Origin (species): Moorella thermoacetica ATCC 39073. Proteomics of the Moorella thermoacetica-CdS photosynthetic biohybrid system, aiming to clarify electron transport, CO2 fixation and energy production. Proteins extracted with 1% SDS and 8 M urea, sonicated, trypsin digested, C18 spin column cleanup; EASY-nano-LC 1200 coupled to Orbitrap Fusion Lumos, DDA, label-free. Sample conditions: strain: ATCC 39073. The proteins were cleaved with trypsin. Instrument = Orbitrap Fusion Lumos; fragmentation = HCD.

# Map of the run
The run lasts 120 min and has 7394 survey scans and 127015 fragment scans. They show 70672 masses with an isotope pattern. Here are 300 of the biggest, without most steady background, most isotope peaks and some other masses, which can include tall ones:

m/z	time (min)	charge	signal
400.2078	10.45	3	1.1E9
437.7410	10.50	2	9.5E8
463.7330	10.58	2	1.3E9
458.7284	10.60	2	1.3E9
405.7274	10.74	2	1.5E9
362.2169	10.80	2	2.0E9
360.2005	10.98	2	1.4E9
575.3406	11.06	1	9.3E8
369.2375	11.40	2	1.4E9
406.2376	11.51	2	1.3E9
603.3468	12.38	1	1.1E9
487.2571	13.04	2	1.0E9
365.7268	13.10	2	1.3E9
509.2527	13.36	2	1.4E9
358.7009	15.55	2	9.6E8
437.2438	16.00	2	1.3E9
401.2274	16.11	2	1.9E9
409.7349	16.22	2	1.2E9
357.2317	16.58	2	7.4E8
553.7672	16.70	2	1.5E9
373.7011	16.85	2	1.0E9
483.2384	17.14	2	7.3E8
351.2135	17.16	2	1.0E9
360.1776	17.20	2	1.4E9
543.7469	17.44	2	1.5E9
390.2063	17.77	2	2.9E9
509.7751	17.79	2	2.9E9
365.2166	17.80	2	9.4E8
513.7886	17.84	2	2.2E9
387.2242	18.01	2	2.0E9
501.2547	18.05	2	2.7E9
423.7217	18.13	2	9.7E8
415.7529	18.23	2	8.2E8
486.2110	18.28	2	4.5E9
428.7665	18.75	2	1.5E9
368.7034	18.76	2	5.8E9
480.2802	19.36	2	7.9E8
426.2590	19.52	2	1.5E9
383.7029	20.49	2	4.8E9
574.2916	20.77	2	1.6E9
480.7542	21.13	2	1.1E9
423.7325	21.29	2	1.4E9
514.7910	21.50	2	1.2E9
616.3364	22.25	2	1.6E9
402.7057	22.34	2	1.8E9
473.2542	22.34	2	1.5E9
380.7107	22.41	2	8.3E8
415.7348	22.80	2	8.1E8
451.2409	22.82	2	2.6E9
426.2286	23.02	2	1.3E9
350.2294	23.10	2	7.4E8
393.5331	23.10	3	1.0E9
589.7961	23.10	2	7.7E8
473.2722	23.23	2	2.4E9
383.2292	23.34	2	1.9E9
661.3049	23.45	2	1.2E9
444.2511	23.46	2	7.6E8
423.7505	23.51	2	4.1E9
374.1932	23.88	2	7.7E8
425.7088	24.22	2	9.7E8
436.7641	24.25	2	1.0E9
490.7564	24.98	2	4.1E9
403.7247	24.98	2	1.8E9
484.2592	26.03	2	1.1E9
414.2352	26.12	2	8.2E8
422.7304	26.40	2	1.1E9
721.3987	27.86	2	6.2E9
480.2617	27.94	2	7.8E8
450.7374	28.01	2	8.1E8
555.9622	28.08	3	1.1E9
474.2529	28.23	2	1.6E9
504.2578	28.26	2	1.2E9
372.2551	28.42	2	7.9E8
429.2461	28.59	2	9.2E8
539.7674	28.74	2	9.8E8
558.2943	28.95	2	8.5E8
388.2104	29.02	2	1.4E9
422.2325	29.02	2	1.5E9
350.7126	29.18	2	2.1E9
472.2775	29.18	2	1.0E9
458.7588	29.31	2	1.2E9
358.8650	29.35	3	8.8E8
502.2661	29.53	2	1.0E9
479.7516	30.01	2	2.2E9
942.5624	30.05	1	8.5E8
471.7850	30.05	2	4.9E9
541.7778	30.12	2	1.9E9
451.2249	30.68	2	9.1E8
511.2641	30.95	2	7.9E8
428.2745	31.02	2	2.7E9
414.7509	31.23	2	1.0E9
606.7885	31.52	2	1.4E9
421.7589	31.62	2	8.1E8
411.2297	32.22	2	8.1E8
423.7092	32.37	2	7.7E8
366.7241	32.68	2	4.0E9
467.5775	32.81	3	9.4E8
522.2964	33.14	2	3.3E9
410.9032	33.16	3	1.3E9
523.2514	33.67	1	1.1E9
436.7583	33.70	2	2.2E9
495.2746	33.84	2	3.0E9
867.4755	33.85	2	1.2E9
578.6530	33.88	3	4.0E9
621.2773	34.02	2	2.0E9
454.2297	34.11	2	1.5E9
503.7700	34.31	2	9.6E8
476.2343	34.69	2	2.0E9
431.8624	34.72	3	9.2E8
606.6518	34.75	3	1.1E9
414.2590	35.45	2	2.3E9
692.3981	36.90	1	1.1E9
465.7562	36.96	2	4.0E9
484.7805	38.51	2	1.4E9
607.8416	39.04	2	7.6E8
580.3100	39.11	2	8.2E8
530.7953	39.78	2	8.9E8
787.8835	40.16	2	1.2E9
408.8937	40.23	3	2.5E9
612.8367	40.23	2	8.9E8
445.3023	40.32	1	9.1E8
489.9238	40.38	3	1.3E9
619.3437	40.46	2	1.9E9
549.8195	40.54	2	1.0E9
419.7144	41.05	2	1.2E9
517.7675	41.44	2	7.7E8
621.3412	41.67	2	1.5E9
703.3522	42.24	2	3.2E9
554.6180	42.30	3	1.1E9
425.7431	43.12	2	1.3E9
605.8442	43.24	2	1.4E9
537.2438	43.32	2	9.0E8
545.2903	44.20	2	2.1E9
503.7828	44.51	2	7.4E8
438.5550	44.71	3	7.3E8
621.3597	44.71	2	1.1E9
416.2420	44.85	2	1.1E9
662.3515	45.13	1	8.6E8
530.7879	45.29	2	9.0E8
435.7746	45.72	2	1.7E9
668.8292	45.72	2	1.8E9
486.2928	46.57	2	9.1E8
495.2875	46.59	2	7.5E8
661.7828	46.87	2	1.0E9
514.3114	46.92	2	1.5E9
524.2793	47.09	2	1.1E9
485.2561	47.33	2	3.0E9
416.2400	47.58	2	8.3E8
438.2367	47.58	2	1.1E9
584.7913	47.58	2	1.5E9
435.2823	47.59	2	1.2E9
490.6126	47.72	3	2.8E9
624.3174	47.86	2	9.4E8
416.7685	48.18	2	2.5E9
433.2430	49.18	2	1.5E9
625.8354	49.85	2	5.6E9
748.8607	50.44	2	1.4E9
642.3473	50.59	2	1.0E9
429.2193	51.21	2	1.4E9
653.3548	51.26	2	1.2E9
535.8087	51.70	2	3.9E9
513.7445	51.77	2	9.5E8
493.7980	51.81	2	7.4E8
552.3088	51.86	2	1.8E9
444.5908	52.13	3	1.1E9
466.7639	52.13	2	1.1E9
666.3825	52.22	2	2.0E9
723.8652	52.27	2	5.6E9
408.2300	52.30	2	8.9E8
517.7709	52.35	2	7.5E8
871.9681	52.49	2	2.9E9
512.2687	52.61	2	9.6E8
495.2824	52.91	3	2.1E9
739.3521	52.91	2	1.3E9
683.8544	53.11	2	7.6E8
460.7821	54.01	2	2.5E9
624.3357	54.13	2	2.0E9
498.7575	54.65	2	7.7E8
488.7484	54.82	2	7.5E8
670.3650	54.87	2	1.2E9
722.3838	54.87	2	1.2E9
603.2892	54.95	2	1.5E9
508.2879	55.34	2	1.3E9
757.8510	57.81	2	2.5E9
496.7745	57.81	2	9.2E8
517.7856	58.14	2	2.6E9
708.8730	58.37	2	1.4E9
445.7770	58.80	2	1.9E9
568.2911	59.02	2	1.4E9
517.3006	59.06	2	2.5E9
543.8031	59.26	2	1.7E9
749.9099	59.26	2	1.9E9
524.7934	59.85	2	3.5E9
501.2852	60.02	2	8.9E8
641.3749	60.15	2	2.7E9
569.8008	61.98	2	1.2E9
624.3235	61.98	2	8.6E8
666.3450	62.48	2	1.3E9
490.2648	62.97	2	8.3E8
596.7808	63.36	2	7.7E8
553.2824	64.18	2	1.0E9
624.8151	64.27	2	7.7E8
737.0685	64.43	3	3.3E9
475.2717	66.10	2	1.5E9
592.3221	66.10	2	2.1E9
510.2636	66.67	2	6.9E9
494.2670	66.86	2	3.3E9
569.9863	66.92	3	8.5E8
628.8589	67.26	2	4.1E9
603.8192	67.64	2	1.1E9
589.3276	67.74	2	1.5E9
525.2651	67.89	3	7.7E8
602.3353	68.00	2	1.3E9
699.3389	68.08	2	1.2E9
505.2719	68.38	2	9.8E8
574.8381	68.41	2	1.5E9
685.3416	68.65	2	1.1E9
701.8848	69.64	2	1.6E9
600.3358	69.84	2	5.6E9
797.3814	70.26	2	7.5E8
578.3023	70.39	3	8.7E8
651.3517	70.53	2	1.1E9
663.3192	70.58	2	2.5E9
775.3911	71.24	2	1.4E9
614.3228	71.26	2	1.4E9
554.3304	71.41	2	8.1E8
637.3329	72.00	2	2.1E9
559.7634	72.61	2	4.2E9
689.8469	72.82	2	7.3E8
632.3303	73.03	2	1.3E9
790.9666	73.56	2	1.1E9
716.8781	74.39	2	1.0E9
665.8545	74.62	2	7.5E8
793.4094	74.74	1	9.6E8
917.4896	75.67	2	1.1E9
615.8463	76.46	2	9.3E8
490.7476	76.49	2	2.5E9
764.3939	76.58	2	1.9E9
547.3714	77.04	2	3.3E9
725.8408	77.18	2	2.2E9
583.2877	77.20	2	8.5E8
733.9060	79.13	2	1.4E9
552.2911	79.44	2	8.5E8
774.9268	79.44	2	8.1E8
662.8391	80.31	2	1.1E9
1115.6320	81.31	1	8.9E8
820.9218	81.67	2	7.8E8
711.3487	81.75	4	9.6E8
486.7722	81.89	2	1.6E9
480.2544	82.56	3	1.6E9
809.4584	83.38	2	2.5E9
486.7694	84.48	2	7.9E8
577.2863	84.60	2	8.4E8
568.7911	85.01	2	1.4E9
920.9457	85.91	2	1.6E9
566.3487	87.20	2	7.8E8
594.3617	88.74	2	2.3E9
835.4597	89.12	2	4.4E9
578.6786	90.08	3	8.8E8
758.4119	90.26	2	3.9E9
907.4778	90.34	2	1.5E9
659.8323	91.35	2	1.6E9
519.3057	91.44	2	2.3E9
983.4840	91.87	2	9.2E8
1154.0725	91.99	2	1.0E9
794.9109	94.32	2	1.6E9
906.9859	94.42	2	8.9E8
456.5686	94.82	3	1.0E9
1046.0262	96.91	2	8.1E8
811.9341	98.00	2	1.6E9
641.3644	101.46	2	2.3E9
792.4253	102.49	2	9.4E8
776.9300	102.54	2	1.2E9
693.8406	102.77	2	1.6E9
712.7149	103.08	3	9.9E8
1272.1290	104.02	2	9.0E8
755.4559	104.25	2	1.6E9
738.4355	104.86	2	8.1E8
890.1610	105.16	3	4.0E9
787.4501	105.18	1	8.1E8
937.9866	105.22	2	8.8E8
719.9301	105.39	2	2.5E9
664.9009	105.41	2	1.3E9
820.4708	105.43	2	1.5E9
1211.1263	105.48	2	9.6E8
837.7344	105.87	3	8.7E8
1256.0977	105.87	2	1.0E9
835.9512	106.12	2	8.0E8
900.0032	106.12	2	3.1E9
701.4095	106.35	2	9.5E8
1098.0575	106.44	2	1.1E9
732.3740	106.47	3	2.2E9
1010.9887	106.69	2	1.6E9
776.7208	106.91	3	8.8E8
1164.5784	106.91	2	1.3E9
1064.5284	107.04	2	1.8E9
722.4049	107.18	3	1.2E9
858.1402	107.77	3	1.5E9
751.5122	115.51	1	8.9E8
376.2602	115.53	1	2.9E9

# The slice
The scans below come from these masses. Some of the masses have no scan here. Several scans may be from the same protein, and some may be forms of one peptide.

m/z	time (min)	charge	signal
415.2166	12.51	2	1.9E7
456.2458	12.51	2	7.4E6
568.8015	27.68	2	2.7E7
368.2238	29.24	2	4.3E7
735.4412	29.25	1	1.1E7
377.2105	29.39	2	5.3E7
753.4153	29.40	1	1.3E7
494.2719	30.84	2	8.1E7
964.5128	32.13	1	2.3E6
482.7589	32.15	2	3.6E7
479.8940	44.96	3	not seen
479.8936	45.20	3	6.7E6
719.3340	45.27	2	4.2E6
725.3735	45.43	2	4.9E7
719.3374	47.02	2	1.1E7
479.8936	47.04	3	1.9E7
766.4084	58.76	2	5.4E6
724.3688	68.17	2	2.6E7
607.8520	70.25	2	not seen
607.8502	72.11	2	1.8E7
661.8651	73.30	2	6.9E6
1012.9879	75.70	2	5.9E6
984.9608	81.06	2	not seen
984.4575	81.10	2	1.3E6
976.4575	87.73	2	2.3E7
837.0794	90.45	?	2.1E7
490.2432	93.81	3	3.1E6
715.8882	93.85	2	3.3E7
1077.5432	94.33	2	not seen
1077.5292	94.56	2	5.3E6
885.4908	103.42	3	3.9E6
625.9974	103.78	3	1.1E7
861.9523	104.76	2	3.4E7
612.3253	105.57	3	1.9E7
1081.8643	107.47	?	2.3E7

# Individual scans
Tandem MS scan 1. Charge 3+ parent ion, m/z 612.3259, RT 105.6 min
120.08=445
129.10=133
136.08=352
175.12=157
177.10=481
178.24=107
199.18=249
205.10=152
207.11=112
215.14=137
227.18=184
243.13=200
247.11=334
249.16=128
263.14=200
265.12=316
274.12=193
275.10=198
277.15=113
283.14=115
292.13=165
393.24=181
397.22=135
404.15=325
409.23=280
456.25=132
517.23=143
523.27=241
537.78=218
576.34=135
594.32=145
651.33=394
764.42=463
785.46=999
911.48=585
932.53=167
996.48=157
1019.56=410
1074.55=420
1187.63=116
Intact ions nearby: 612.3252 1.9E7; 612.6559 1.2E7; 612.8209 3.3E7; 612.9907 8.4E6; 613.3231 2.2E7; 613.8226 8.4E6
Peptide call: EYELLLYFLQNPHR
Probability correct: 90%
Next best: none in contention
From: Stage 0 sporulation protein A homolog (Moth_1131, Q2RJE4)
Matched peaks: 911.48 y7, 764.42 y6, 120.08 immonium F, 1074.55 y8, 651.33 y5, 136.08 immonium Y, 404.15 b3-H2O, 265.12 a2, 409.23 y3, 199.18 LL-CO internal, 523.27 y4, 537.78 y8++, 243.13 EL internal, 275.10 b2-H2O, 227.18 LL internal, 175.12 y1, 594.32 y9++, 517.23 b4-H2O, 215.14 EL-CO internal, 456.25 y7++, 249.16 LY-CO internal, 1187.63 y9, 277.15 LY internal
Another precursor seems to contribute: GFSFPWLLEK, charge 2, m/z 612.32; its peaks: 205.10 b2, 292.13 b3, 785.46 y6, 932.53 y7, 1019.56 y8

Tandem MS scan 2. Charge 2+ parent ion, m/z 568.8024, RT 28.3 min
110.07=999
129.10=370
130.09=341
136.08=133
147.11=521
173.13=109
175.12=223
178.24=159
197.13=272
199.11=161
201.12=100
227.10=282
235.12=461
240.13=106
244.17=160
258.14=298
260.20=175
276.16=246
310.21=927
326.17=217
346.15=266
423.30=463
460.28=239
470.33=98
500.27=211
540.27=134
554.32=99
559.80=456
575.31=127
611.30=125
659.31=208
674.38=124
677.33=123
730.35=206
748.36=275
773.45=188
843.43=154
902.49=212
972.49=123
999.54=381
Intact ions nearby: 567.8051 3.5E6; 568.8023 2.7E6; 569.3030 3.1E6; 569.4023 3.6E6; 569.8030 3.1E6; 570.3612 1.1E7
Peptide call: HPEVVDALEK
Probability correct: 99%
Next best: none in contention
From: Glutamate-1-semialdehyde 2,1-aminomutase (hemL, Q2RJ31)
Matched peaks: 110.07 immonium H, 147.11 y1, 235.12 b2, 559.80 precursor-H2O++, 999.54 y9, 129.10 y1-H2O, 130.09 y1-NH3, 258.14 y2-H2O, 227.10 PE internal, 748.36 b7, 346.15 b3-H2O, 276.16 y2, 460.28 y4, 326.17 PEV internal, 902.49 y8, 500.27 y9++, 659.31 b6-H2O, 730.35 b7-H2O, 773.45 y7, 199.11 PE-CO internal, 843.43 b8-H2O, 540.27 PEVVD internal, 575.31 y5, 611.30 PEVVDA internal, 677.33 b6, 972.49 b9-H2O

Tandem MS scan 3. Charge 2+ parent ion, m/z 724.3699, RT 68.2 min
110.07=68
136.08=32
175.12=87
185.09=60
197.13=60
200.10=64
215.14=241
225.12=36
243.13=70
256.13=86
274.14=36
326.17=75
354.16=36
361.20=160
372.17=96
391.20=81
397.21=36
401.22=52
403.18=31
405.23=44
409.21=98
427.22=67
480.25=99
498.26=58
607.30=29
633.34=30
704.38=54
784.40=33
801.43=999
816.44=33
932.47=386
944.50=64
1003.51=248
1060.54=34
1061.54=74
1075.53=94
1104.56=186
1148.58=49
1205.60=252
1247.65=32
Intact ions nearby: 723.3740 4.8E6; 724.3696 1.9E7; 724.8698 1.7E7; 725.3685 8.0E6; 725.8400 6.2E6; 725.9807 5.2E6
Peptide call: EITTAMPAVEMVR
Probability correct: 99%
Next best: none in contention
From: Glutamate-1-semialdehyde 2,1-aminomutase (hemL, Q2RJ31)
Matched peaks: 801.43 y7, 932.47 y8, 1205.60 y11, 1003.51 y9, 215.14 a2, 1104.56 y10, 175.12 y1, 256.13 TTA-H2O internal, 326.17 b3-H2O, 243.13 b2, 427.22 b4-H2O, 498.26 b5-H2O, 704.38 y6, 401.22 y7++, 405.23 y3, 274.14 TTA internal, 397.21 PAVE internal, 225.12 b2-H2O, 784.40 y7-NH3, 633.34 y5

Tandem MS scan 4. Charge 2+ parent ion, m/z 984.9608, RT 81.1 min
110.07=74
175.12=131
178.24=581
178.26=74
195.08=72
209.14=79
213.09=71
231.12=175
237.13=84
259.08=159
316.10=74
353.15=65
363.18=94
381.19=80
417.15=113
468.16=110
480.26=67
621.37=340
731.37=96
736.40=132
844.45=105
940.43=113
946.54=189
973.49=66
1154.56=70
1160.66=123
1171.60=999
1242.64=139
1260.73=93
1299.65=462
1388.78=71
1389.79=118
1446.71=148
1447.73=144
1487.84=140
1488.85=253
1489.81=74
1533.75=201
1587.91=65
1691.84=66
Peptide call: EM(+15.99)GTSFGAPTELENELAR with an M+1 precursor
Probability correct: 99%
Next best: none in contention
From: Glutamate-1-semialdehyde 2,1-aminomutase (hemL, Q2RJ31)
Matched peaks: 1171.60 y10, 1299.65 y12, 1533.75 y14, 259.08 b2-H2O, 1446.71 y13, 1242.64 y11, 175.12 y1, 417.15 b4-H2O, 844.45 y7, 731.37 y6, 316.10 b3-H2O, 213.09 b2-CH4SO, 1154.56 y10-NH3, 1691.84 y16, 973.49 y8

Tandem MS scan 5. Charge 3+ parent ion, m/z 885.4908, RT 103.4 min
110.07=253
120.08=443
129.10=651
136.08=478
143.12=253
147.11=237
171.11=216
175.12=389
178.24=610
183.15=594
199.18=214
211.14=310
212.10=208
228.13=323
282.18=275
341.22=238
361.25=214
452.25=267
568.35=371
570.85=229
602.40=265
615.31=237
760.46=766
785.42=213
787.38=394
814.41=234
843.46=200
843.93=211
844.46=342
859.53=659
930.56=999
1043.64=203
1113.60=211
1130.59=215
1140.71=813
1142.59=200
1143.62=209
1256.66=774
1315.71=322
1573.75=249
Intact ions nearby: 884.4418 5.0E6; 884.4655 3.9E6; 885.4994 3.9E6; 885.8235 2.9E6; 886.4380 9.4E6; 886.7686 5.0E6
Peptide call: VAPSGPIYQAGTLSGNPLAVSAGLATLK with an M+1 precursor
Probability correct: 85%
Next best: none in contention
From: Glutamate-1-semialdehyde 2,1-aminomutase (hemL, Q2RJ31)
Matched peaks: 930.56 y10, 1140.71 y12, 760.46 y8, 859.53 y9, 129.10 y1-H2O, 136.08 immonium Y, 282.18 PLA internal, 452.25 PSGPI internal, 143.12 a2, 615.31 PSGPIY internal, 147.11 y1, 570.85 y12++, 171.11 b2, 361.25 y3, 785.42 b8, 1043.64 y11, 1142.59 b12

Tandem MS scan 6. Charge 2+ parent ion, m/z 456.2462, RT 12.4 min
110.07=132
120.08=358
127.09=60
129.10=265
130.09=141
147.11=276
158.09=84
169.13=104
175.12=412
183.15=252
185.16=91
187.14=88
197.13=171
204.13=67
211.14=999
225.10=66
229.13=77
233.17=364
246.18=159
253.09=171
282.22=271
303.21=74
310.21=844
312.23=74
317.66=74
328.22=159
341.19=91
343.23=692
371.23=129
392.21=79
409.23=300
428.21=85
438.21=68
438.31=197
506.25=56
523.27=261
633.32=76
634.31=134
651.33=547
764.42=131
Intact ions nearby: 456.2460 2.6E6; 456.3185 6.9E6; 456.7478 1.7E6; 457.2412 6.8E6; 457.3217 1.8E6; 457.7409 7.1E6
Against scan 1, the neutral mass is about 923.48 Da lighter. The peaks in common include that scan's y1, y3, y4, y5 and y6.
Peptide call: FLQNPHR
Probability correct: 99%
Next best: none in contention
From: Stage 0 sporulation protein A homolog (Moth_1131, Q2RJE4)
Matched peaks: 651.33 y5, 175.12 y1, 233.17 a2, 120.08 immonium F, 409.23 y3, 523.27 y4, 634.31 y5-NH3, 110.07 immonium H, 764.42 y6, 158.09 y1-NH3, 392.21 y3-NH3, 317.66 y5-NH3++, 506.25 y4-NH3

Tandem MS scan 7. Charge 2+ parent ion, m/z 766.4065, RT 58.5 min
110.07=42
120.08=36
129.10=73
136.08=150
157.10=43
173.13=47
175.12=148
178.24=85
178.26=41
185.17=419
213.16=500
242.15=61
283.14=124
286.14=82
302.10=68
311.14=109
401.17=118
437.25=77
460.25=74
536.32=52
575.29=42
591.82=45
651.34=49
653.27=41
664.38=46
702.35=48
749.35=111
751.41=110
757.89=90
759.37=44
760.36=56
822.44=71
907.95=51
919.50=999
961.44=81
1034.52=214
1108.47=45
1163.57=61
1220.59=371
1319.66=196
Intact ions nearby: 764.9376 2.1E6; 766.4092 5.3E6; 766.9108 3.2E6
Peptide call: no peptide assigned

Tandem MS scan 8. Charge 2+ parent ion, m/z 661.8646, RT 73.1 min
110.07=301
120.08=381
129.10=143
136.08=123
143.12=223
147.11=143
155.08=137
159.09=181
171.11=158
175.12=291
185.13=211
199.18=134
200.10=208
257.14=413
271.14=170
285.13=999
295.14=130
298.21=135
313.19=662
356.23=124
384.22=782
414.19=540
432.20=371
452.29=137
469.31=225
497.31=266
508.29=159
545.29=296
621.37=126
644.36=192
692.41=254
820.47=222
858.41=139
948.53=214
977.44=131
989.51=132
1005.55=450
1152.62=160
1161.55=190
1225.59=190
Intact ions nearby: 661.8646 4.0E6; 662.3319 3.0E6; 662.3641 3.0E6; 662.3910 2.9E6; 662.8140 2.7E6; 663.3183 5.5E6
Peptide call: VAFGGAQALYGIR
Probability correct: 99%
Next best: none in contention
From: Glutamate-1-semialdehyde 2,1-aminomutase (hemL, Q2RJ31)
Matched peaks: 384.22 AQAL internal, 313.19 QAL internal, 1005.55 y10, 120.08 immonium F, 175.12 y1, 692.41 y6, 143.12 a2, 820.47 y7, 948.53 y9, 271.14 AQA internal, 1152.62 y11, 508.29 y4, 171.11 b2, 621.37 y5, 136.08 immonium Y

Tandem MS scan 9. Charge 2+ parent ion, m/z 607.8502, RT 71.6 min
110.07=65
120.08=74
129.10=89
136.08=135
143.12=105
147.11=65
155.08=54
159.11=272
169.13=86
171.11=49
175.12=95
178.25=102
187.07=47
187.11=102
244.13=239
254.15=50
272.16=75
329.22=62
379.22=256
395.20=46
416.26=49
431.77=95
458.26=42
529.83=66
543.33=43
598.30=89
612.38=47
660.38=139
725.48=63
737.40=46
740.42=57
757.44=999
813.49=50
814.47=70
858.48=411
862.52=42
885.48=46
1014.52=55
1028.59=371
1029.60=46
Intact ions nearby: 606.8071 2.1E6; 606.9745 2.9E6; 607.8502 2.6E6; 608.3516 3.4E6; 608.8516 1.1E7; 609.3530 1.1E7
Peptide call: SVGLTPPFIQR
Probability correct: 99%
Next best: none in contention
From: Glutamate-1-semialdehyde 2,1-aminomutase (hemL, Q2RJ31)
Matched peaks: 757.44 y6, 858.48 y7, 1028.59 y9, 159.11 a2, 379.22 y6++, 244.13 b3, 660.38 y5, 143.12 GL-CO internal, 187.11 b2, 175.12 y1, 272.16 GLT internal, 120.08 immonium F, 740.42 y6-NH3, 254.15 GLT-H2O internal, 171.11 GL internal, 416.26 y3, 458.26 b5

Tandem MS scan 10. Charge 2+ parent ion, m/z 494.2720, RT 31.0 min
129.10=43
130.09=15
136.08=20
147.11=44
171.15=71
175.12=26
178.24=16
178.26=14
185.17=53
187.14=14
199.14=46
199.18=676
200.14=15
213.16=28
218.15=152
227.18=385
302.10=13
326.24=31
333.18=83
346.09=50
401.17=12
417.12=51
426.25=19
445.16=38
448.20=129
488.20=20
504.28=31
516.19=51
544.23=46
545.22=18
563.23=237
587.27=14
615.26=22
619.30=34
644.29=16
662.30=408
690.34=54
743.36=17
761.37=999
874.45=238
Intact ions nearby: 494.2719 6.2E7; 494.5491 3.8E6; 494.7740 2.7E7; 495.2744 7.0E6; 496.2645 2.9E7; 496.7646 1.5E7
Peptide call: ILVVDDDAK
Probability correct: 50%
Next best: LLVVDDDAK [50%]
From: Stage 0 sporulation protein A homolog (Moth_1131, Q2RJE4)
Matched peaks for the leading candidate: 761.37 y7, 199.18 a2, 662.30 y6, 227.18 b2, 874.45 y8, 563.23 y5, 218.15 y2, 448.20 y4, 333.18 y3, 171.15 VV-CO internal, 185.17 LV-CO internal, 417.12 DDDA internal, 346.09 DDD internal, 199.14 VV internal, 147.11 y1, 129.10 y1-H2O, 445.16 VDDD internal, 326.24 b3, 213.16 LV internal, 545.22 y5-H2O, 743.36 y7-H2O, 644.29 y6-H2O, 130.09 y1-NH3, 200.14 y2-H2O, 302.10 DDA internal

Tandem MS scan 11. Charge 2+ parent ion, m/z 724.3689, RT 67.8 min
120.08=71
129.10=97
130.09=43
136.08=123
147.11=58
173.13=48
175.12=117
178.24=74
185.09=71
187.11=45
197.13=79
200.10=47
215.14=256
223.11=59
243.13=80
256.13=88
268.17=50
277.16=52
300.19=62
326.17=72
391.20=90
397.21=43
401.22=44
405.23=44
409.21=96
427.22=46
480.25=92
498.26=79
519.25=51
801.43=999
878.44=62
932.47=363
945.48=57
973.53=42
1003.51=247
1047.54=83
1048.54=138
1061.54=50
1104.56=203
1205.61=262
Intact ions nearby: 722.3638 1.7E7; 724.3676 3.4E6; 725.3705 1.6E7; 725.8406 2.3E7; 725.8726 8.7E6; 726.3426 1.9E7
Same precursor as scan 3 and at about the same time. Shared peaks include scan 3's y1, y3, y7, y7++, y8, y9, y10 and y11.
Peptide call: EITTAMPAVEMVR
Probability correct: 99%
Next best: none in contention
From: Glutamate-1-semialdehyde 2,1-aminomutase (hemL, Q2RJ31)
Matched peaks: 801.43 y7, 932.47 y8, 1205.61 y11, 215.14 a2, 1003.51 y9, 1104.56 y10, 175.12 y1, 243.13 b2, 498.26 b5-H2O, 326.17 b3-H2O, 268.17 PAV internal, 427.22 b4-H2O, 401.22 y7++, 405.23 y3, 397.21 PAVE internal

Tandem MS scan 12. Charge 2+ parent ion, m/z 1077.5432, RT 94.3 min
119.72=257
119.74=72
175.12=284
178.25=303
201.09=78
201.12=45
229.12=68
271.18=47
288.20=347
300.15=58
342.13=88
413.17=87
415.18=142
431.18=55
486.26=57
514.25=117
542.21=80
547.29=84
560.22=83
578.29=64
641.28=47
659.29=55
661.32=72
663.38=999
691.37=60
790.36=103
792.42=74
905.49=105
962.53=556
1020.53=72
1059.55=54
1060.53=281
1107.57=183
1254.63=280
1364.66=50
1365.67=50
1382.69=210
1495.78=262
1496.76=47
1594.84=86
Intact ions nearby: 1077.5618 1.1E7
Peptide call: ETEAEVLQFSDLTLNTSTR
Probability correct: 90%
Next best: none in contention
From: Stage 0 sporulation protein A homolog (Moth_1131, Q2RJE4)
Matched peaks: 175.12 y1, 1254.63 y11, 1495.78 y13, 1382.69 y12, 1107.57 y10, 342.13 b3-H2O, 413.17 b4-H2O, 1594.84 y14, 560.22 b5, 542.21 b5-H2O, 792.42 y7, 1020.53 y9, 578.29 y5, 691.37 y6, 300.15 AEV internal, 431.18 b4, 659.29 b6, 1365.67 y12-NH3, 641.28 b6-H2O

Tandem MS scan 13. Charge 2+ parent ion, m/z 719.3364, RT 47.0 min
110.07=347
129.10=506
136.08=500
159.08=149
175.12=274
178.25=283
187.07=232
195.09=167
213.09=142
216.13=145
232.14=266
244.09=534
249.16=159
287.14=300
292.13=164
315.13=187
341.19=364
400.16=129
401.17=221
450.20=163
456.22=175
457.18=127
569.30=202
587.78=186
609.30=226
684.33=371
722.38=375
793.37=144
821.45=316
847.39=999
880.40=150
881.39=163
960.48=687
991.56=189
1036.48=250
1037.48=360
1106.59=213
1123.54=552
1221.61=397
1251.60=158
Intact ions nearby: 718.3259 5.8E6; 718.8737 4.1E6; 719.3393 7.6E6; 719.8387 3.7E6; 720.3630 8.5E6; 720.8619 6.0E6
Peptide call: GEGAYLYDIDGHK
Probability correct: 99%
Next best: none in contention
From: Glutamate-1-semialdehyde 2,1-aminomutase (hemL, Q2RJ31)
Matched peaks: 847.39 y7, 960.48 y8, 1123.54 y9, 244.09 b3, 129.10 y1-H2O, 136.08 immonium Y, 684.33 y6, 341.19 y3, 110.07 immonium H, 287.14 a4, 187.07 b2, 401.17 DIDG internal, 569.30 y5, 315.13 b4, 456.22 y4, 195.09 GH internal, 292.13 GAY internal, 1251.60 y11, 159.08 a2

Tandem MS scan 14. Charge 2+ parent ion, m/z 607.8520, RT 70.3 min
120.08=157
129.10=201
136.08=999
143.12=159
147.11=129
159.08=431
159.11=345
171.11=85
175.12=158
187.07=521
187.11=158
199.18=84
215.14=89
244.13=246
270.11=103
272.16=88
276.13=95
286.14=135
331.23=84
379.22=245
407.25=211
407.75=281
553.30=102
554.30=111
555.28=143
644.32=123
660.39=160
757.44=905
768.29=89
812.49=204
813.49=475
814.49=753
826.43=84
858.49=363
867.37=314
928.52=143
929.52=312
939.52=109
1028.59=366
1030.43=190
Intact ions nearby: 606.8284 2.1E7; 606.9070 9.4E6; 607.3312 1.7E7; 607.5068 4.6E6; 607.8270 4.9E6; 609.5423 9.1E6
The same precursor as scan 9. The peaks in common include that scan's b2, b3, y1, y5, y6, y6++, y7 and y9.
Peptide call: SVGLTPPFIQR
Probability correct: 99%
Next best: none in contention
From: Glutamate-1-semialdehyde 2,1-aminomutase (hemL, Q2RJ31)
Matched peaks: 757.44 y6, 1028.59 y9, 858.49 y7, 159.11 a2, 244.13 b3, 379.22 y6++, 660.39 y5, 175.12 y1, 187.11 b2, 120.08 immonium F, 272.16 GLT internal

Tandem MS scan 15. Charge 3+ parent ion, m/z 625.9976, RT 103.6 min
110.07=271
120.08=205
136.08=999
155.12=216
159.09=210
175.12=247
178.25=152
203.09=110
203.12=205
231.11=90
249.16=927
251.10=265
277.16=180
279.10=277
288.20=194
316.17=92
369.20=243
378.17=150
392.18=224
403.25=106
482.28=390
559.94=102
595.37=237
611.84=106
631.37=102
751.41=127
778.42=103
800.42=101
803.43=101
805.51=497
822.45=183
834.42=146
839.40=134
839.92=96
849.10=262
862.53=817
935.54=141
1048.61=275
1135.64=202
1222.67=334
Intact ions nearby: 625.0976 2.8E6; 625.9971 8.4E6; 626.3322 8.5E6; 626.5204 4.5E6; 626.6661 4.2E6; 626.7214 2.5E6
Peptide call: YIDYVSSWGPLILGHR
Probability correct: 99%
Next best: none in contention
From: Glutamate-1-semialdehyde 2,1-aminomutase (hemL, Q2RJ31)
Matched peaks: 136.08 immonium Y, 249.16 a2, 862.53 y8, 805.51 y7, 482.28 y4, 1222.67 y11, 279.10 DY internal, 1048.61 y9, 110.07 immonium H, 251.10 DY-CO internal, 175.12 y1, 369.20 y3, 595.37 y5, 392.18 b3, 159.09 immonium W, 1135.64 y10, 277.16 b2, 378.17 DYV internal, 403.25 y7++, 611.84 y11++, 800.42 y14++

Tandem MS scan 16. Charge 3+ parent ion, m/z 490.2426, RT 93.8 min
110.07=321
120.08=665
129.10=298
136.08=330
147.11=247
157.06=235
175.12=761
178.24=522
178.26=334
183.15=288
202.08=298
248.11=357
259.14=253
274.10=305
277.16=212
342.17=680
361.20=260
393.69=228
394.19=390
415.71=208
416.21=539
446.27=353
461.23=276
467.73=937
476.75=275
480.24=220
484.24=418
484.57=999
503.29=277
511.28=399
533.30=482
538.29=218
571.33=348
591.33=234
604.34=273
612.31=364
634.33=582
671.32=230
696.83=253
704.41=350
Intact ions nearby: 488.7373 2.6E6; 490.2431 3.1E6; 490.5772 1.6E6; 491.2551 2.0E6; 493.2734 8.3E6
Peptide call: no peptide assigned

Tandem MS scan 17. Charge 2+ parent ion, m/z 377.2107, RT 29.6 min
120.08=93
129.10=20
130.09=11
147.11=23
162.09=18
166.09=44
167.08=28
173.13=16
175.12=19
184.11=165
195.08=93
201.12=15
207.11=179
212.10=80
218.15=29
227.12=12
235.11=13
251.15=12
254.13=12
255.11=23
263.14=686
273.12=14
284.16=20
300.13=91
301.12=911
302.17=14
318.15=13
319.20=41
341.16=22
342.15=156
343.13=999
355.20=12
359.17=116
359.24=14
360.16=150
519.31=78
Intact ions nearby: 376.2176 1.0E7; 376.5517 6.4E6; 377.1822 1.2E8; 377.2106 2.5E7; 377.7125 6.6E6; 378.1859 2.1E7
Peptide call: SFSLTAK
Probability correct: 90%
Next best: none in contention
From: Stage 0 sporulation protein A homolog (Moth_1131, Q2RJE4)
Matched peaks: 207.11 a2, 120.08 immonium F, 519.31 y5, 319.20 y3, 218.15 y2, 147.11 y1, 129.10 y1-H2O, 201.12 y2-NH3, 302.17 y3-NH3, 235.11 b2, 130.09 y1-NH3

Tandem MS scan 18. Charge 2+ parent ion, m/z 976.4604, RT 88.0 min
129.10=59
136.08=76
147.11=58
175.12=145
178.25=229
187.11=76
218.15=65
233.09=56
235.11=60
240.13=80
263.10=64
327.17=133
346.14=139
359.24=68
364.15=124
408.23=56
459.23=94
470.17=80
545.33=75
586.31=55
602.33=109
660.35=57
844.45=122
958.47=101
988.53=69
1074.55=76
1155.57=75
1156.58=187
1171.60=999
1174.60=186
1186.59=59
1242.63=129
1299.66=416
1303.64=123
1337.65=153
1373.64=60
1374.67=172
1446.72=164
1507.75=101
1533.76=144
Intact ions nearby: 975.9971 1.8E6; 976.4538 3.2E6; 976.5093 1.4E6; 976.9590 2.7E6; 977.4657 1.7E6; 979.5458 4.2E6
Peptide call: EMGTSFGAPTELENELAR
Probability correct: 99%
Next best: none in contention
From: Glutamate-1-semialdehyde 2,1-aminomutase (hemL, Q2RJ31)
Matched peaks: 1171.60 y10, 1299.66 y12, 1446.72 y13, 175.12 y1, 1533.76 y14, 327.17 GAPT internal, 1242.63 y11, 844.45 y7, 602.33 y5, 359.24 y3, 235.11 SF internal, 233.09 a2, 586.31 y10++

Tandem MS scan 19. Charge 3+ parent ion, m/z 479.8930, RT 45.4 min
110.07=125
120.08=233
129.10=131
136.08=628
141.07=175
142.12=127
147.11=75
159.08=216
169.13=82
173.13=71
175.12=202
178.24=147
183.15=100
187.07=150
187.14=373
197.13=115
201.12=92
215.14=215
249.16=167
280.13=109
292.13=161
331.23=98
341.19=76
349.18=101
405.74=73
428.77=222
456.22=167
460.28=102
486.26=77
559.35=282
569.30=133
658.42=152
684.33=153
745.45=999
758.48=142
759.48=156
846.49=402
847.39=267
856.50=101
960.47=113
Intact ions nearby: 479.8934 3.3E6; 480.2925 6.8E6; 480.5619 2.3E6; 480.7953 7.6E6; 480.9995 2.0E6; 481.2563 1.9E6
Same neutral mass as scan 13, in a different charge state, but 2 min earlier. Shared peaks include that scan's b2, y3, y4, y5, y6, y7 and y8.
Peptide call: GEGAYLYDIDGHK
Probability correct: 99%
Next best: none in contention
From: Glutamate-1-semialdehyde 2,1-aminomutase (hemL, Q2RJ31)
Matched peaks: 136.08 immonium Y, 847.39 y7, 159.08 a2, 456.22 y4, 292.13 GAY internal, 684.33 y6, 187.07 b2, 569.30 y5, 129.10 y1-H2O, 110.07 immonium H, 960.47 y8, 341.19 y3, 147.11 y1
Another precursor seems to contribute: LTSVVEALK, charge 2, m/z 480.29; its peaks: 215.14 b2, 331.23 y3, 460.28 y4, 559.35 y5, 658.42 y6, 745.45 y7, 846.49 y8

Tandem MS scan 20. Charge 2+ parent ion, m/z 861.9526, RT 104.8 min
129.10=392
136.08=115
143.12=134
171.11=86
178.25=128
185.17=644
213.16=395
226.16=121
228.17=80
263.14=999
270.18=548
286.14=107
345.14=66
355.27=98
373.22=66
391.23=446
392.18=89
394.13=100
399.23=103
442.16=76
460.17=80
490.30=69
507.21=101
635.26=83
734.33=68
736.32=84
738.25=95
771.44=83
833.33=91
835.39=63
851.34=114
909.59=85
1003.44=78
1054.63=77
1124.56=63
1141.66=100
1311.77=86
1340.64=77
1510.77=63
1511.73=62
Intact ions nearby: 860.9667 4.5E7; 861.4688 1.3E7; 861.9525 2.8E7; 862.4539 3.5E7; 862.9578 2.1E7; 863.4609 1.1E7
Peptide call: VLGLDTGADDYLVKPF
Probability correct: 90%
Next best: none in contention
From: Stage 0 sporulation protein A homolog (Moth_1131, Q2RJE4)
Matched peaks: 263.14 y2, 185.17 a2, 270.18 b3, 391.23 y3, 213.16 b2, 143.12 LG-CO internal, 226.16 KP internal, 136.08 immonium Y, 286.14 GLD internal, 399.23 LGLD internal, 507.21 DDYL internal, 394.13 DDY internal, 392.18 DYL internal, 171.11 LG internal, 228.17 VK internal, 1340.64 y12, 490.30 y4, 373.22 y3-H2O, 345.14 DTGA internal, 1124.56 y10

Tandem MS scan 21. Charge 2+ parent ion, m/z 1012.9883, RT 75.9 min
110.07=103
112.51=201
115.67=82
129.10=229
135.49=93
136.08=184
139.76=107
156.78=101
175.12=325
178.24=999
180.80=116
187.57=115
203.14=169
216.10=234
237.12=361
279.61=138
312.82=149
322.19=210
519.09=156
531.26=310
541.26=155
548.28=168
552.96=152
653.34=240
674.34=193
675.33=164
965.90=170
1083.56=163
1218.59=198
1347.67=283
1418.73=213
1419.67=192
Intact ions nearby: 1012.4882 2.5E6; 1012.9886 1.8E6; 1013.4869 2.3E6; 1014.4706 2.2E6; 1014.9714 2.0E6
Peptide call: unidentified

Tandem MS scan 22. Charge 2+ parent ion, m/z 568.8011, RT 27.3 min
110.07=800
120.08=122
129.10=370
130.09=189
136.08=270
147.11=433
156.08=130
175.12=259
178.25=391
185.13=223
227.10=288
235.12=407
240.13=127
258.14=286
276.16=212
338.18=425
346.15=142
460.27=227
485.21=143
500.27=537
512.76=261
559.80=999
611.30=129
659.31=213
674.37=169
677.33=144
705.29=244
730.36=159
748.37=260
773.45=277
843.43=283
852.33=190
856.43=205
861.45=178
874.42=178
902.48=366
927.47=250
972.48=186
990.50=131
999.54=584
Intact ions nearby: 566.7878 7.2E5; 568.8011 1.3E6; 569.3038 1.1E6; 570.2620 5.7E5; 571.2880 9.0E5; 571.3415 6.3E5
The same precursor as scan 2. Recurring here: that scan's b7, y1, y2, y4, y7, y8, y9 and y9++.
Peptide call: HPEVVDALEK
Probability correct: 99%
Next best: none in contention
From: Glutamate-1-semialdehyde 2,1-aminomutase (hemL, Q2RJ31)
Matched peaks: 559.80 precursor-H2O++, 110.07 immonium H, 999.54 y9, 500.27 y9++, 147.11 y1, 235.12 b2, 129.10 y1-H2O, 902.48 y8, 227.10 PE internal, 258.14 y2-H2O, 843.43 b8-H2O, 773.45 y7, 748.37 b7, 460.27 y4, 185.13 AL internal, 659.31 b6-H2O, 276.16 y2, 130.09 y1-NH3, 972.48 b9-H2O, 861.45 b8, 674.37 y6, 730.36 b7-H2O, 677.33 b6, 346.15 b3-H2O, 990.50 b9, 611.30 PEVVDA internal

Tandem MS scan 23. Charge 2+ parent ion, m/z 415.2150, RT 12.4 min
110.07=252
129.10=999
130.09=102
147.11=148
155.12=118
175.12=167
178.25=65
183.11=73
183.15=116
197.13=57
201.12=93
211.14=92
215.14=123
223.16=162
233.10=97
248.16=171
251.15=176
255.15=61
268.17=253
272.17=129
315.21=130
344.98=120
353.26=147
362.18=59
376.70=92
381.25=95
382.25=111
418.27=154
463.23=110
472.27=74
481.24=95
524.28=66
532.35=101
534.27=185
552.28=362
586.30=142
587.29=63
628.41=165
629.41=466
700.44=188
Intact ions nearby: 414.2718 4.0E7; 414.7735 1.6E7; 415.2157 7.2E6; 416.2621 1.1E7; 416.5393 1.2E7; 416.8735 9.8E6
Peptide call: LEAGGEPR with an M+1 precursor
Probability correct: 70%
Next best: none in contention
From: Stage 0 sporulation protein A homolog (Moth_1131, Q2RJE4), if the peptide is right
Matched peaks: 175.12 y1, 586.30 y6, 272.17 y2, 215.14 a2, 255.15 y2-NH3

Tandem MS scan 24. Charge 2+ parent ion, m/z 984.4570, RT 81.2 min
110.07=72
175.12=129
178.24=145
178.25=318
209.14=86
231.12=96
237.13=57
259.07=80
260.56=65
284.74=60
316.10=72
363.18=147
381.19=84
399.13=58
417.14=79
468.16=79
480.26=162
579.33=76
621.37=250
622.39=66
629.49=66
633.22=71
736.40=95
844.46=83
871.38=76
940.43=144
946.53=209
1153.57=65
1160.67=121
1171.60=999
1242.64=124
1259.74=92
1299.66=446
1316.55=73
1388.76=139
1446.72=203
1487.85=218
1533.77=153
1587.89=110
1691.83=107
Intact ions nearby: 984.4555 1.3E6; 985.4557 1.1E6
Relative to scan 18, this peptide measures about 15.99 Da heavier. The peaks in common include scan 18's y1, y7, y10, y11, y12, y13 and y14.
Peptide call: EM(+15.99)GTSFGAPTELENELAR
Probability correct: 90%
Next best: none in contention
From: Glutamate-1-semialdehyde 2,1-aminomutase (hemL, Q2RJ31)
Matched peaks: 1171.60 y10, 1299.66 y12, 1446.72 y13, 1533.77 y14, 175.12 y1, 1242.64 y11, 1691.83 y16, 844.46 y7, 259.07 b2-H2O, 417.14 b4-H2O, 316.10 b3-H2O

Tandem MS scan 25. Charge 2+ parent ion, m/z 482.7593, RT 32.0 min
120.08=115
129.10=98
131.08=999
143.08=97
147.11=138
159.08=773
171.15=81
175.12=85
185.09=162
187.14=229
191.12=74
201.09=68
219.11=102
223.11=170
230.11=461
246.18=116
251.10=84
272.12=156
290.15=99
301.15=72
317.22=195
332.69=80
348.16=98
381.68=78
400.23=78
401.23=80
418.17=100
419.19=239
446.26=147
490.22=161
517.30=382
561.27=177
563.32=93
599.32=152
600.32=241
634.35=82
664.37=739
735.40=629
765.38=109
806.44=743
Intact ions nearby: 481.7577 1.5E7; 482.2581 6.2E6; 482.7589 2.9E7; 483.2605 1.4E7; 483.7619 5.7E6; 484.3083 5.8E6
Peptide call: SAAAFAEAVK
Probability correct: 99%
Next best: none in contention
From: Glutamate-1-semialdehyde 2,1-aminomutase (hemL, Q2RJ31)
Matched peaks: 131.08 a2, 159.08 b2, 806.44 y8, 664.37 y6, 735.40 y7, 230.11 b3, 517.30 y5, 419.19 AFAE internal, 317.22 y3, 272.12 AEA internal, 446.26 y4, 147.11 y1, 246.18 y2, 120.08 immonium F, 219.11 AF internal, 290.15 AAF internal, 129.10 y1-H2O, 348.16 FAE internal, 143.08 AA internal, 332.69 y6++, 191.12 AF-CO internal, 301.15 b4, 201.09 AE internal

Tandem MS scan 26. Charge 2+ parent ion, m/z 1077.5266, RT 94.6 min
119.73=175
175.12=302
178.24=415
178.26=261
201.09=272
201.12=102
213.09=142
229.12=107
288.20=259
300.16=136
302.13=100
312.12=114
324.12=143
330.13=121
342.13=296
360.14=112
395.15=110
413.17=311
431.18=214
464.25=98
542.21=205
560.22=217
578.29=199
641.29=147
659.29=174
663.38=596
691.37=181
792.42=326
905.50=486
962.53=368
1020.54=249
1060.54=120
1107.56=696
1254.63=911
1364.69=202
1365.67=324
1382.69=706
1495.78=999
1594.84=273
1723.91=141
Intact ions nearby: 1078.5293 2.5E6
The same precursor as scan 12 and at about the same time. Shared peaks include scan 12's y6, y7, y9, y10, y11, y12, y13 and y14.
Peptide call: ETEAEVLQFSDLTLNTSTR
Probability correct: 90%
Next best: none in contention
From: Stage 0 sporulation protein A homolog (Moth_1131, Q2RJE4)
Matched peaks: 1495.78 y13, 1254.63 y11, 1382.69 y12, 1107.56 y10, 905.50 y8, 792.42 y7, 1365.67 y12-NH3, 413.17 b4-H2O, 175.12 y1, 342.13 b3-H2O, 1594.84 y14, 201.09 EA internal, 1020.54 y9, 560.22 b5, 431.18 b4, 542.21 b5-H2O, 1364.69 y12-H2O, 578.29 y5, 691.37 y6, 659.29 b6, 641.29 b6-H2O, 213.09 b2-H2O, 1723.91 y15, 300.16 AEV internal, 330.13 EAE internal, 312.12 EAE-H2O internal, 360.14 b3, 229.12 EV internal, 201.12 EV-CO internal, 302.13 TEA internal, 464.25 y4

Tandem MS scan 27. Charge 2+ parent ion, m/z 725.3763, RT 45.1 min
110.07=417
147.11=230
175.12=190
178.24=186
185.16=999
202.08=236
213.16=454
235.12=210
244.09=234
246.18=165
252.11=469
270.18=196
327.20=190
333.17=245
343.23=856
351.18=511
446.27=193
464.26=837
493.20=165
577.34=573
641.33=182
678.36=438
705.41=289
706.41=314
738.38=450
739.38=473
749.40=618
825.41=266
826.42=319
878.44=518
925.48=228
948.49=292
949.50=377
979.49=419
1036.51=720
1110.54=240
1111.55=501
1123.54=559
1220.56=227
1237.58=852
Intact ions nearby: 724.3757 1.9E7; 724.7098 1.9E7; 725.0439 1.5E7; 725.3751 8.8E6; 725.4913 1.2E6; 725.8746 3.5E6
Peptide call: LVNSGTEATMSALR
Probability correct: 99%
Next best: none in contention
From: Glutamate-1-semialdehyde 2,1-aminomutase (hemL, Q2RJ31)
Matched peaks: 185.16 a2, 1237.58 y12, 1036.51 y10, 749.40 y7, 1123.54 y11, 878.44 y8, 213.16 b2, 678.36 y6, 979.49 y9, 202.08 NS internal, 1220.56 y12-NH3, 446.27 y4, 175.12 y1, 327.20 b3
Another precursor seems to contribute: HNVILQQDLGEVSPHEEVK, charge 3, m/z 724.38; its peaks: 147.11 y1, 246.18 y2, 252.11 b2, 351.18 b3, 464.26 b4, 577.34 b5, 641.33 y5, 705.41 b6, 738.38 y6, 825.41 y7, 948.49 b8, 1110.54 y10

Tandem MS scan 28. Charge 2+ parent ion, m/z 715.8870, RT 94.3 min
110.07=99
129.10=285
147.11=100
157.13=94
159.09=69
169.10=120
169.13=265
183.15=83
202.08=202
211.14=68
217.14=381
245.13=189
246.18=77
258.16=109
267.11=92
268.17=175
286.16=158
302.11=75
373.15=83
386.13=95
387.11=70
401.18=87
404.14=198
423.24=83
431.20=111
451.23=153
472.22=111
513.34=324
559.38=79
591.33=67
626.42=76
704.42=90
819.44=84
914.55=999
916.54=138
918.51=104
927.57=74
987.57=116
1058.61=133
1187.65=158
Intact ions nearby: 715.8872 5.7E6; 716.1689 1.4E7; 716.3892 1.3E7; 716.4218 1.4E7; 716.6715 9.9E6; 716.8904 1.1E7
Peptide call: SNSDIPILMLTAR
Probability correct: 90%
Next best: none in contention
From: Stage 0 sporulation protein A homolog (Moth_1131, Q2RJE4)
Matched peaks: 914.55 y8, 202.08 b2, 404.14 b4, 386.13 b4-H2O, 704.42 y6, 387.11 b4-NH3, 591.33 y5
Another precursor seems to contribute: LMEAADEISLVLK, charge 2, m/z 716.39; its peaks: 147.11 y1, 245.13 b2, 559.38 y5, 916.54 y8, 987.57 y9, 1058.61 y10, 1187.65 y11

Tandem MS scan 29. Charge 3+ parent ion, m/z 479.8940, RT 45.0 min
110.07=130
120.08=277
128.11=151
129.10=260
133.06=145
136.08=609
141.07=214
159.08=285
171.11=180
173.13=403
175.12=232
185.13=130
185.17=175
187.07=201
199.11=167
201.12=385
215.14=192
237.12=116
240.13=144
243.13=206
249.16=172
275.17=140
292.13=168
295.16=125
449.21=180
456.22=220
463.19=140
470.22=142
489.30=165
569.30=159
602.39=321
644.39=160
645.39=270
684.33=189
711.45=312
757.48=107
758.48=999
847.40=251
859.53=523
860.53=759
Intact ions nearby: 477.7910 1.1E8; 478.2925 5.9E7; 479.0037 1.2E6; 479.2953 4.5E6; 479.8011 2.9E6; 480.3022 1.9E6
The same neutral mass as scan 13, at another charge, but 2 min earlier. Recurring here: that scan's b2, y4, y5, y6 and y7.
Peptide call: GEGAYLYDIDGHK
Probability correct: 90%
Next best: none in contention
From: Glutamate-1-semialdehyde 2,1-aminomutase (hemL, Q2RJ31)
Matched peaks: 136.08 immonium Y, 159.08 a2, 129.10 y1-H2O, 847.40 y7, 456.22 y4, 187.07 b2, 684.33 y6, 292.13 GAY internal, 569.30 y5, 110.07 immonium H

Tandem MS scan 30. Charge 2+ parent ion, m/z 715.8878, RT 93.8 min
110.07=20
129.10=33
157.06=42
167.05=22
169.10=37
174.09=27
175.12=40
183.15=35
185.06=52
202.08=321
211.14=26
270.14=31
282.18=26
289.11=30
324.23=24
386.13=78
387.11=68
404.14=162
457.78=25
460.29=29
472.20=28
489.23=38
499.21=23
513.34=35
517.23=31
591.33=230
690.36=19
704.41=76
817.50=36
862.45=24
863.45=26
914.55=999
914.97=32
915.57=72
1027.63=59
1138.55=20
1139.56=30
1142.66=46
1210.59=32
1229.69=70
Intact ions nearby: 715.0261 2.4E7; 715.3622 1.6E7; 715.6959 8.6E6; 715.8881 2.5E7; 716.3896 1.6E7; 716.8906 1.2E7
The same precursor as scan 28 and at about the same time. Shared peaks include scan 28's b2, b4, y5, y6 and y8.
Peptide call: SNSDIPILMLTAR
Probability correct: 99%
Next best: none in contention
From: Stage 0 sporulation protein A homolog (Moth_1131, Q2RJE4)
Matched peaks: 914.55 y8, 202.08 b2, 591.33 y5, 404.14 b4, 386.13 b4-H2O, 704.41 y6, 1229.69 y11, 387.11 b4-NH3, 1027.63 y9, 185.06 b2-NH3, 1142.66 y10, 175.12 y1, 489.23 a5, 817.50 y7, 183.15 IP-CO internal, 517.23 b5, 289.11 b3, 460.29 y4, 174.09 a2, 211.14 IP internal, 457.78 y8++, 324.23 IPI internal, 499.21 b5-H2O

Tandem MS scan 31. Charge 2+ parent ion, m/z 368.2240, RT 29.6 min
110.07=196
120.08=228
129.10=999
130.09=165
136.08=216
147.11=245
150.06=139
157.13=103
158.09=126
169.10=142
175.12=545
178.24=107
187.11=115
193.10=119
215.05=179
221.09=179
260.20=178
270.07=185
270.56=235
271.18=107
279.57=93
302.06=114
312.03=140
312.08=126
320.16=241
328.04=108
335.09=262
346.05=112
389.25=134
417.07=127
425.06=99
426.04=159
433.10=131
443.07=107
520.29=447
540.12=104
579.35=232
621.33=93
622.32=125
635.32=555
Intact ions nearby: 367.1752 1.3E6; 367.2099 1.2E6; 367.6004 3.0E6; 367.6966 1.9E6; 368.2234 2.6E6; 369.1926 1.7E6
Peptide call: GVGYVLK
Probability correct: 90%
Next best: none in contention
From: Stage 0 sporulation protein A homolog (Moth_1131, Q2RJE4)
Matched peaks: 129.10 a2, 147.11 y1, 320.16 VGY internal, 579.35 y5, 136.08 immonium Y, 260.20 y2, 130.09 y1-NH3

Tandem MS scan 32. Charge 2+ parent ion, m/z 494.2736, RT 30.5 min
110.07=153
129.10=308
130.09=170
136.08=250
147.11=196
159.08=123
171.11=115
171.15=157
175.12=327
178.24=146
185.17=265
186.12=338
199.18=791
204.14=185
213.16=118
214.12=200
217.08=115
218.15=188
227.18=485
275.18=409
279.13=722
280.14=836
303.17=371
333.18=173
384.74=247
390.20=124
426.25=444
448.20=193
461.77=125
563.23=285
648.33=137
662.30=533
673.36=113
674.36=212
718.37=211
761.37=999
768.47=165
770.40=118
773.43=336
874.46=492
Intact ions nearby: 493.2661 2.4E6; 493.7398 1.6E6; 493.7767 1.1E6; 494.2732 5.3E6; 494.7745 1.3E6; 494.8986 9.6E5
Peptide call: ILVVDDDAK
Probability correct: 50%
Next best: LLVVDDDAK [50%]
From: Stage 0 sporulation protein A homolog (Moth_1131, Q2RJE4)
Matched peaks for the leading candidate: 761.37 y7, 199.18 a2, 662.30 y6, 874.46 y8, 227.18 b2, 129.10 y1-H2O, 563.23 y5, 147.11 y1, 448.20 y4, 218.15 y2, 333.18 y3, 130.09 y1-NH3, 770.40 b7

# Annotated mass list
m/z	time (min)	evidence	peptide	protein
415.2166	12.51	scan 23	LEAGGEPR with an M+1 precursor (uncertain)	Stage 0 sporulation protein A homolog (Q2RJE4), if the peptide is right
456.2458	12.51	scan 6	FLQNPHR	Stage 0 sporulation protein A homolog (Q2RJE4)
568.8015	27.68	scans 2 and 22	HPEVVDALEK	hemL
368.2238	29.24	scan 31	GVGYVLK	Stage 0 sporulation protein A homolog (Q2RJE4)
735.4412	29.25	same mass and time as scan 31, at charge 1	GVGYVLK	Stage 0 sporulation protein A homolog (Q2RJE4)
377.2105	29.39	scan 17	SFSLTAK	Stage 0 sporulation protein A homolog (Q2RJE4)
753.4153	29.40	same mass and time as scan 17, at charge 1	SFSLTAK	Stage 0 sporulation protein A homolog (Q2RJE4)
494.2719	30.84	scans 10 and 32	ILVVDDDAK (I or L uncertain)	Stage 0 sporulation protein A homolog (Q2RJE4)
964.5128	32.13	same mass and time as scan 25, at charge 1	SAAAFAEAVK	hemL
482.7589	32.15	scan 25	SAAAFAEAVK	hemL
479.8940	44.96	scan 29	GEGAYLYDIDGHK	hemL
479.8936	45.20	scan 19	GEGAYLYDIDGHK	hemL
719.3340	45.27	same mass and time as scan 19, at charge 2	GEGAYLYDIDGHK	hemL
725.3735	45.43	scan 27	LVNSGTEATMSALR	hemL
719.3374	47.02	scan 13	GEGAYLYDIDGHK	hemL
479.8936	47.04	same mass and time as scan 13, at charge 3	GEGAYLYDIDGHK	hemL
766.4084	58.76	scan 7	unlabelled	-
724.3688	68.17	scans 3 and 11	EITTAMPAVEMVR	hemL
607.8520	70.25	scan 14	SVGLTPPFIQR	hemL
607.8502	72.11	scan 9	SVGLTPPFIQR	hemL
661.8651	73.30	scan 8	VAFGGAQALYGIR	hemL
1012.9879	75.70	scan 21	unlabelled	-
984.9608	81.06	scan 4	EM(+15.99)GTSFGAPTELENELAR with an M+1 precursor	hemL
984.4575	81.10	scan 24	EM(+15.99)GTSFGAPTELENELAR	hemL
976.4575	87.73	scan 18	EMGTSFGAPTELENELAR	hemL
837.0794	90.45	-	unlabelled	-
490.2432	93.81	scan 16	unlabelled	-
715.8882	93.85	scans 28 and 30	SNSDIPILMLTAR	Stage 0 sporulation protein A homolog (Q2RJE4)
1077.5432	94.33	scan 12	ETEAEVLQFSDLTLNTSTR	Stage 0 sporulation protein A homolog (Q2RJE4)
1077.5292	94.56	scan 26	ETEAEVLQFSDLTLNTSTR	Stage 0 sporulation protein A homolog (Q2RJE4)
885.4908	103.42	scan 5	VAPSGPIYQAGTLSGNPLAVSAGLATLK with an M+1 precursor	hemL
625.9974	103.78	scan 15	YIDYVSSWGPLILGHR	hemL
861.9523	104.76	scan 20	VLGLDTGADDYLVKPF	Stage 0 sporulation protein A homolog (Q2RJE4)
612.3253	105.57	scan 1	EYELLLYFLQNPHR	Stage 0 sporulation protein A homolog (Q2RJE4)
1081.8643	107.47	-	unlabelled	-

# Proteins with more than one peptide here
- Scans 1, 6, 10, 12, 17, 20, 26, 28, 30, 31 and 32: 8 peptides of Stage 0 sporulation protein A homolog (Moth_1131, Q2RJE4). These scans cover residues 5-13, 69-81, 88-103, 122-140, 148-168 and 216-222 of its 226 residues. Scan 23 may belong here too.
- Scans 2, 3, 4, 5, 8, 9, 11, 13, 14, 15, 18, 19, 22, 24, 25, 27 and 29: 10 peptides of Glutamate-1-semialdehyde 2,1-aminomutase (hemL, Q2RJ31). These scans cover residues 10-19, 34-83, 87-131, 252-264 and 293-320 of its 437 residues.